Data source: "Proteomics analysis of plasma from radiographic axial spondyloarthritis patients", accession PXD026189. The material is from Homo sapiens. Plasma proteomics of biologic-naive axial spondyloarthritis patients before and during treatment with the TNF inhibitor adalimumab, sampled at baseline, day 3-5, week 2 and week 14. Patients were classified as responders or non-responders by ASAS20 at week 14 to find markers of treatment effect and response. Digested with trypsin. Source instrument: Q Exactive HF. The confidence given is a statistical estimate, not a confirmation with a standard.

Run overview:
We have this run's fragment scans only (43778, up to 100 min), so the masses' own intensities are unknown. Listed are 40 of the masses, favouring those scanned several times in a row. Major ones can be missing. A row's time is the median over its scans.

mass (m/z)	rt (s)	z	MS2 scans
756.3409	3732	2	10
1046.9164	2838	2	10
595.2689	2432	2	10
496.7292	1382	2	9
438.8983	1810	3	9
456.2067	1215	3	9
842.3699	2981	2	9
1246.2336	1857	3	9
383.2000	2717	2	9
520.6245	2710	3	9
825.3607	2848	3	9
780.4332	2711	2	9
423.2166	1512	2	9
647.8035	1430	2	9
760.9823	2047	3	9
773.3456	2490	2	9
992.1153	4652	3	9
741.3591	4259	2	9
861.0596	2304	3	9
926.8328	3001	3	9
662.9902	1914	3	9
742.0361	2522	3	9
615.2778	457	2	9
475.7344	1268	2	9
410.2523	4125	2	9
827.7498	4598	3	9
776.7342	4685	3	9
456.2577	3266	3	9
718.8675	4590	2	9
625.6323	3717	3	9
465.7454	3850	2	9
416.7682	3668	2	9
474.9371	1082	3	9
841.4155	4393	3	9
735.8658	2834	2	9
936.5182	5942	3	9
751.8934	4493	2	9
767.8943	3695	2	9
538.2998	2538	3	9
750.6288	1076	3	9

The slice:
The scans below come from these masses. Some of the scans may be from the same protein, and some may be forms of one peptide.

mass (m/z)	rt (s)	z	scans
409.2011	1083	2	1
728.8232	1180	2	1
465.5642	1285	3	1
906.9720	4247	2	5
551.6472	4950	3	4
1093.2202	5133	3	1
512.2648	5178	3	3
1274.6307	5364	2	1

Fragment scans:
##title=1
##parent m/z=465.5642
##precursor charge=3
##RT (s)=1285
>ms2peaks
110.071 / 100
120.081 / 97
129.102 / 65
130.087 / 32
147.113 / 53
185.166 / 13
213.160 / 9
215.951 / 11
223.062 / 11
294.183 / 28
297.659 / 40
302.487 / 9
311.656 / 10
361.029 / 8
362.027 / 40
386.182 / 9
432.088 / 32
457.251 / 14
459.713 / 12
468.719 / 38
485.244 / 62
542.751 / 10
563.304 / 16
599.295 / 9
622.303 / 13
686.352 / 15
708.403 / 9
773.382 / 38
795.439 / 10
Peak assignments: [(147.113, "y1+"), (294.183, "y2+"), (686.352, "y6+"), (773.382, "y7+"), (386.182, "b3+"), (485.244, "b4+"), (622.303, "b5+"), (311.656, "b5++"), (129.102, "y1-H2O+"), (130.087, "y1-NH3+"), (468.719, "b9-H2O++"), (542.751, "b10-NH3++"), (457.251, "a4+"), (110.071, "imm(H)"), (120.081, "imm(F)")]
Proposed sequence: N(+0.98)RNVHSGSTFFK
Reliability: low, 50%
Also possible: NRN(+0.98)VHSGSTFFK - low, 45%

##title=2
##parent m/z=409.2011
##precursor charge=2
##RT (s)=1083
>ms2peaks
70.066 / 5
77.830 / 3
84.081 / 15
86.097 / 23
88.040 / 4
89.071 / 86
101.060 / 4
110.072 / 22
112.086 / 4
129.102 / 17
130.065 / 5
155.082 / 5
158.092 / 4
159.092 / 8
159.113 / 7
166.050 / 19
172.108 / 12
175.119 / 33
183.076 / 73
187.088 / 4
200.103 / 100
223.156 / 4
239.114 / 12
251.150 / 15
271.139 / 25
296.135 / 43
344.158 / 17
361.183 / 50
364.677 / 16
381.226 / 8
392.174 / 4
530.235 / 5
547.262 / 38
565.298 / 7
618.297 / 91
Peak assignments: [(175.119, "y1+"), (361.183, "y3+"), (547.262, "y4+"), (618.297, "y5+"), (200.103, "b2+"), (271.139, "b3+"), (158.092, "y1-NH3+"), (344.158, "y3-NH3+"), (530.235, "y4-NH3+"), (364.677, "y6-H2O++"), (183.076, "b2-NH3+"), (172.108, "a2+"), (112.086, "imm(R-NH3)"), (159.092, "imm(W)")]
Proposed sequence: AQAWGER
Reliability: fairly high, 95%
Also possible: none

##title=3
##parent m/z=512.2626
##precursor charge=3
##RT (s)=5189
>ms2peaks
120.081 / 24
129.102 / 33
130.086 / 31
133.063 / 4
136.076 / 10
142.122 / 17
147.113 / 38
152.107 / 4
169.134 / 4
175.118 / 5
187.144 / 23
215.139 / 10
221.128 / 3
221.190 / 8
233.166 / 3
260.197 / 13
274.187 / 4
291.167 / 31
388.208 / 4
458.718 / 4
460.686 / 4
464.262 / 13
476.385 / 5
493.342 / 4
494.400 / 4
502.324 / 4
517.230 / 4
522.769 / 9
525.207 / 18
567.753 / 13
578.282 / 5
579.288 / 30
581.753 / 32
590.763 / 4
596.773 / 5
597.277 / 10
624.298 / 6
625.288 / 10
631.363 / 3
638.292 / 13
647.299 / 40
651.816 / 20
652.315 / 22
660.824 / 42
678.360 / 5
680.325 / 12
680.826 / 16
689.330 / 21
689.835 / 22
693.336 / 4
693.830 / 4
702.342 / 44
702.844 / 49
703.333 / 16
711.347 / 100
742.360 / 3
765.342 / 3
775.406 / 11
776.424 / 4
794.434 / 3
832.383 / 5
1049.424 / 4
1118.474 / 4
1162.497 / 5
Peak assignments: [(147.113, "y1+"), (260.197, "y2+"), (187.144, "y3++"), (502.324, "y4+"), (832.383, "y6+"), (522.769, "y8++"), (660.824, "y10++"), (711.347, "y11++"), (215.139, "b2+"), (1162.497, "b9+"), (129.102, "y1-H2O+"), (130.086, "y1-NH3+"), (578.282, "y9-H2O++"), (651.816, "y10-H2O++"), (652.315, "y10-NH3++"), (702.342, "y11-H2O++"), (120.081, "imm(F)"), (136.076, "imm(Y)"), (702.844, "y11-H2O++ isotope")]
Proposed sequence: ITFELVYEELLK + a calcium ion in place of two protons (+37.947 Da) (site open)
Reliability: fairly high, 90%
Also possible: none

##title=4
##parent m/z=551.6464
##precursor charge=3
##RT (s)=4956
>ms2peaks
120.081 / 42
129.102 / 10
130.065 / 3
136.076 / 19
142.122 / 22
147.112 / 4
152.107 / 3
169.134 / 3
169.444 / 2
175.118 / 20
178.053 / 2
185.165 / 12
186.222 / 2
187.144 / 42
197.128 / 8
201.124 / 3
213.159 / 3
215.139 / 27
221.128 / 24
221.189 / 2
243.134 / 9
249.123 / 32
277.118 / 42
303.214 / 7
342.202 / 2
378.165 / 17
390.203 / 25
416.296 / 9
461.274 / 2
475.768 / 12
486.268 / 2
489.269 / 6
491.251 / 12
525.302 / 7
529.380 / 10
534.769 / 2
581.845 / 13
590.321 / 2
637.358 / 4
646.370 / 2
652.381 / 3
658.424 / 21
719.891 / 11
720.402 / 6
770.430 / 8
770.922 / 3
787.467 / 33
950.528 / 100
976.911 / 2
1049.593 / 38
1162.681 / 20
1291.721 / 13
Against scan 3, the neutral mass is about 118.15 Da heavier. The peaks in common include scan 3's b2+. Moved by the same mass, divided by the ion's charge: scan 3's y6+ to 950.528 (y7+ here), y8++ to 581.845 (y9++ here), y10++ to 719.891 (y11++ here), y11++ to 770.430 (y12++ here).
Peak assignments: [(175.118, "y1+"), (303.214, "y2+"), (416.296, "y3+"), (529.380, "y4+"), (658.424, "y5+"), (787.467, "y6+"), (950.528, "y7+"), (475.768, "y7++"), (1049.593, "y8+"), (525.302, "y8++"), (1162.681, "y9+"), (581.845, "y9++"), (1291.721, "y10+"), (646.370, "y10++"), (719.891, "y11++"), (770.430, "y12++"), (215.139, "b2+"), (491.251, "b4+"), (637.358, "y10-H2O++"), (197.128, "b2-H2O+"), (187.144, "a2+"), (185.165, "internal LV-CO"), (213.159, "internal LV"), (221.128, "internal TF-CO"), (243.134, "internal EL"), (249.123, "internal TF"), (277.118, "internal FE"), (342.202, "internal ELV"), (378.165, "internal TFE"), (390.203, "internal FEL"), (489.269, "internal FELV"), (120.081, "imm(F)"), (136.076, "imm(Y)")]
Proposed sequence: ITFELVYEELLKR
Reliability: high, 99%
Also possible: none

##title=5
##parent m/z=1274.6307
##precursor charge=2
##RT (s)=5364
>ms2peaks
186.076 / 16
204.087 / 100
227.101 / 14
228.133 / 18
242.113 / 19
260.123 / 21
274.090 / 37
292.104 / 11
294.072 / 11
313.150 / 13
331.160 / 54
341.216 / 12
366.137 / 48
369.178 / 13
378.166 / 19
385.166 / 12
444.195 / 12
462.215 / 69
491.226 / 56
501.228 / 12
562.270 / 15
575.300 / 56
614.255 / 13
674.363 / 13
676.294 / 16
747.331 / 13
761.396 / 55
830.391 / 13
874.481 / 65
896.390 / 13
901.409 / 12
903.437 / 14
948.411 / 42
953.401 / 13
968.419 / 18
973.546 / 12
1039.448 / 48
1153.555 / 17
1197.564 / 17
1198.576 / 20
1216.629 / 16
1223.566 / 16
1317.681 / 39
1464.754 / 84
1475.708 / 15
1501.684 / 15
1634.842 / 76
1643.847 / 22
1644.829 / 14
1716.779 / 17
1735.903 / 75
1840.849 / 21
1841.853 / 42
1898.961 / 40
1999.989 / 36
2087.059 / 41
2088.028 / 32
Peak assignments: [(462.215, "y4+"), (575.300, "y5+"), (674.363, "y6+"), (761.396, "y7+"), (874.481, "y8+"), (973.546, "y9+"), (1216.629, "y11+"), (1317.681, "y12+"), (1464.754, "y13+"), (1634.842, "y15+"), (1735.903, "y16+"), (1898.961, "y17+"), (1999.989, "y18+"), (260.123, "b3+"), (331.160, "b4+"), (2087.059, "b20+"), (242.113, "b3-H2O+"), (313.150, "b4-H2O+"), (444.195, "b5-H2O+"), (896.390, "b9-H2O+"), (953.401, "b10-H2O+"), (228.133, "internal QV"), (341.216, "internal QVL")]
Proposed sequence: STAAMSTYTGIFTDQVLSVLKGEE
Reliability: high, 99%
Also possible: none

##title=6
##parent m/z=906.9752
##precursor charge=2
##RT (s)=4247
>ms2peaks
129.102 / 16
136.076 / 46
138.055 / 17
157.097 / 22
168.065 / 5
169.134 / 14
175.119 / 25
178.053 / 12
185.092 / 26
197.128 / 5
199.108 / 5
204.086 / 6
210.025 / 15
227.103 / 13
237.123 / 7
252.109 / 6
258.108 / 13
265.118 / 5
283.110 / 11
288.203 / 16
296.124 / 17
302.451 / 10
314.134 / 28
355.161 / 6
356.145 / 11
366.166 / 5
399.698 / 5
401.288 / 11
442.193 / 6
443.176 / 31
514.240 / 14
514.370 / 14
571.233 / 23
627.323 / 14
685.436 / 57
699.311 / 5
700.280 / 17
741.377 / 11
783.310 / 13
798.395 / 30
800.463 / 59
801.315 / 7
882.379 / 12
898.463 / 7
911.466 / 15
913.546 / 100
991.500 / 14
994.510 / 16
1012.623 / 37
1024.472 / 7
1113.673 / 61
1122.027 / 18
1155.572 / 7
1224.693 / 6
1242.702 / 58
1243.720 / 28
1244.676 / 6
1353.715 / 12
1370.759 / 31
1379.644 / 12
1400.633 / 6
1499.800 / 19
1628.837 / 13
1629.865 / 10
Peak assignments: [(175.119, "y1+"), (288.203, "y2+"), (401.288, "y3+"), (514.370, "y4+"), (685.436, "y6+"), (800.463, "y7+"), (913.546, "y8+"), (1012.623, "y9+"), (1113.673, "y10+"), (1242.702, "y11+"), (1370.759, "y12+"), (1499.800, "y13+"), (1628.837, "y14+"), (185.092, "b2+"), (314.134, "b3+"), (443.176, "b4+"), (571.233, "b5+"), (700.280, "b6+"), (801.315, "b7+"), (1224.693, "y11-H2O+"), (1353.715, "y12-NH3+"), (296.124, "b3-H2O+"), (783.310, "b7-H2O+"), (882.379, "b8-H2O+"), (157.097, "a2+"), (898.463, "prec-NH3++"), (199.108, "internal PE-CO"), (227.103, "internal PE"), (258.108, "internal Q(+0.98)Q"), (356.145, "internal PEQ(+0.98)")]
Proposed sequence: SPEQ(+0.98)QETVLDGNLIIR
Reliability: high, 98%
Also possible: none

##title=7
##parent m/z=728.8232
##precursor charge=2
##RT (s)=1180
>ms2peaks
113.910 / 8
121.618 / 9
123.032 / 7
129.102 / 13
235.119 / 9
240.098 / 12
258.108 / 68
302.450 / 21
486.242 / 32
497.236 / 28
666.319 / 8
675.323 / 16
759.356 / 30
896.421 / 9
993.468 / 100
Peak assignments: [(759.356, "b7+"), (896.421, "b8+"), (993.468, "b9+"), (497.236, "b9++"), (235.119, "internal HP")]
Proposed sequence: KPMAAMEHPC(+57.02)EGV
Reliability: fairly high, 90%
Also possible: none

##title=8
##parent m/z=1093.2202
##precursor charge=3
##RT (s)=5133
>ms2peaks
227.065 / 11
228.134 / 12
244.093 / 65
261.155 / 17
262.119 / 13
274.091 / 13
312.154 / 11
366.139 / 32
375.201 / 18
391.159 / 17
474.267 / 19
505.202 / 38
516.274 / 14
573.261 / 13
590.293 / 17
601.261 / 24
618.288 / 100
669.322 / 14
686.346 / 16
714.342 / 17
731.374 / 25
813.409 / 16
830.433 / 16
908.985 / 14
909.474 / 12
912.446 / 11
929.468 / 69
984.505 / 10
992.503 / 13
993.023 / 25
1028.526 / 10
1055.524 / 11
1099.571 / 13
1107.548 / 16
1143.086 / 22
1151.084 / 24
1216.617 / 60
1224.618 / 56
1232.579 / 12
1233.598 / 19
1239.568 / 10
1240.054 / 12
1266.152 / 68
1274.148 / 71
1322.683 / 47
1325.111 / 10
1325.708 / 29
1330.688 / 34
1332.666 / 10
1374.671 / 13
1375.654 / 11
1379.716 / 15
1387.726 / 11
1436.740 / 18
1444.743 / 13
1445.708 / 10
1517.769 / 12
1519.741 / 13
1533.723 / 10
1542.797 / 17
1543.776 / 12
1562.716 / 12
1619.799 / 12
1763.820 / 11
Peak assignments: [(261.155, "y2+"), (474.267, "y4+"), (929.468, "y9+"), (1028.526, "y10+"), (1325.708, "y13+"), (992.503, "y18++"), (1107.548, "y20++"), (1151.084, "y21++"), (1224.618, "y22++"), (1274.148, "y23++"), (1330.688, "y24++"), (1517.769, "y27++"), (244.093, "b2+"), (391.159, "b3+"), (505.202, "b4+"), (618.288, "b5+"), (731.374, "b6+"), (830.433, "b7+"), (912.446, "y9-NH3+"), (227.065, "b2-NH3+"), (601.261, "b5-NH3+"), (714.342, "b6-NH3+"), (813.409, "b7-NH3+"), (590.293, "a5+"), (228.134, "internal NL"), (262.119, "internal FN"), (375.201, "internal FNL")]
Proposed sequence: DQFNLIVFSTEATQW(+15.99)RPSLVPASAENVNK
Reliability: medium, 65%
Also possible: anything else - very low, 35%

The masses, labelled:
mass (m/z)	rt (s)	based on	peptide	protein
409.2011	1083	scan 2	AQAWGER	APOE
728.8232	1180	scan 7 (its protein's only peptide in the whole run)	KPMAAMEHPC(+57.02)EGV	CEP68 (rests on one peptide)
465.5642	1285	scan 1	N(+0.98)RNVHSGSTFFK (site uncertain)	ITIH4
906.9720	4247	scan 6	SPEQ(+0.98)QETVLDGNLIIR	ITIH4
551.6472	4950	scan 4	ITFELVYEELLKR	ITIH4
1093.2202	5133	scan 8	DQFNLIVFSTEATQW(+15.99)RPSLVPASAENVNK (uncertain)	ITIH4, if the peptide is right
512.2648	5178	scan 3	ITFELVYEELLK with a calcium ion in place of two protons (+37.947 Da); the site is not settled	ITIH4
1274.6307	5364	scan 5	STAAMSTYTGIFTDQVLSVLKGEE	APOC2

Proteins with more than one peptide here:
- Scans 1, 3, 4 and 6: 4 peptides of Inter-alpha-trypsin inhibitor heavy chain H4 (ITIH4, Q14624). These scans cover residues 140-152, 225-240 and 615-626 of its 930 residues. Scan 8 may belong here too.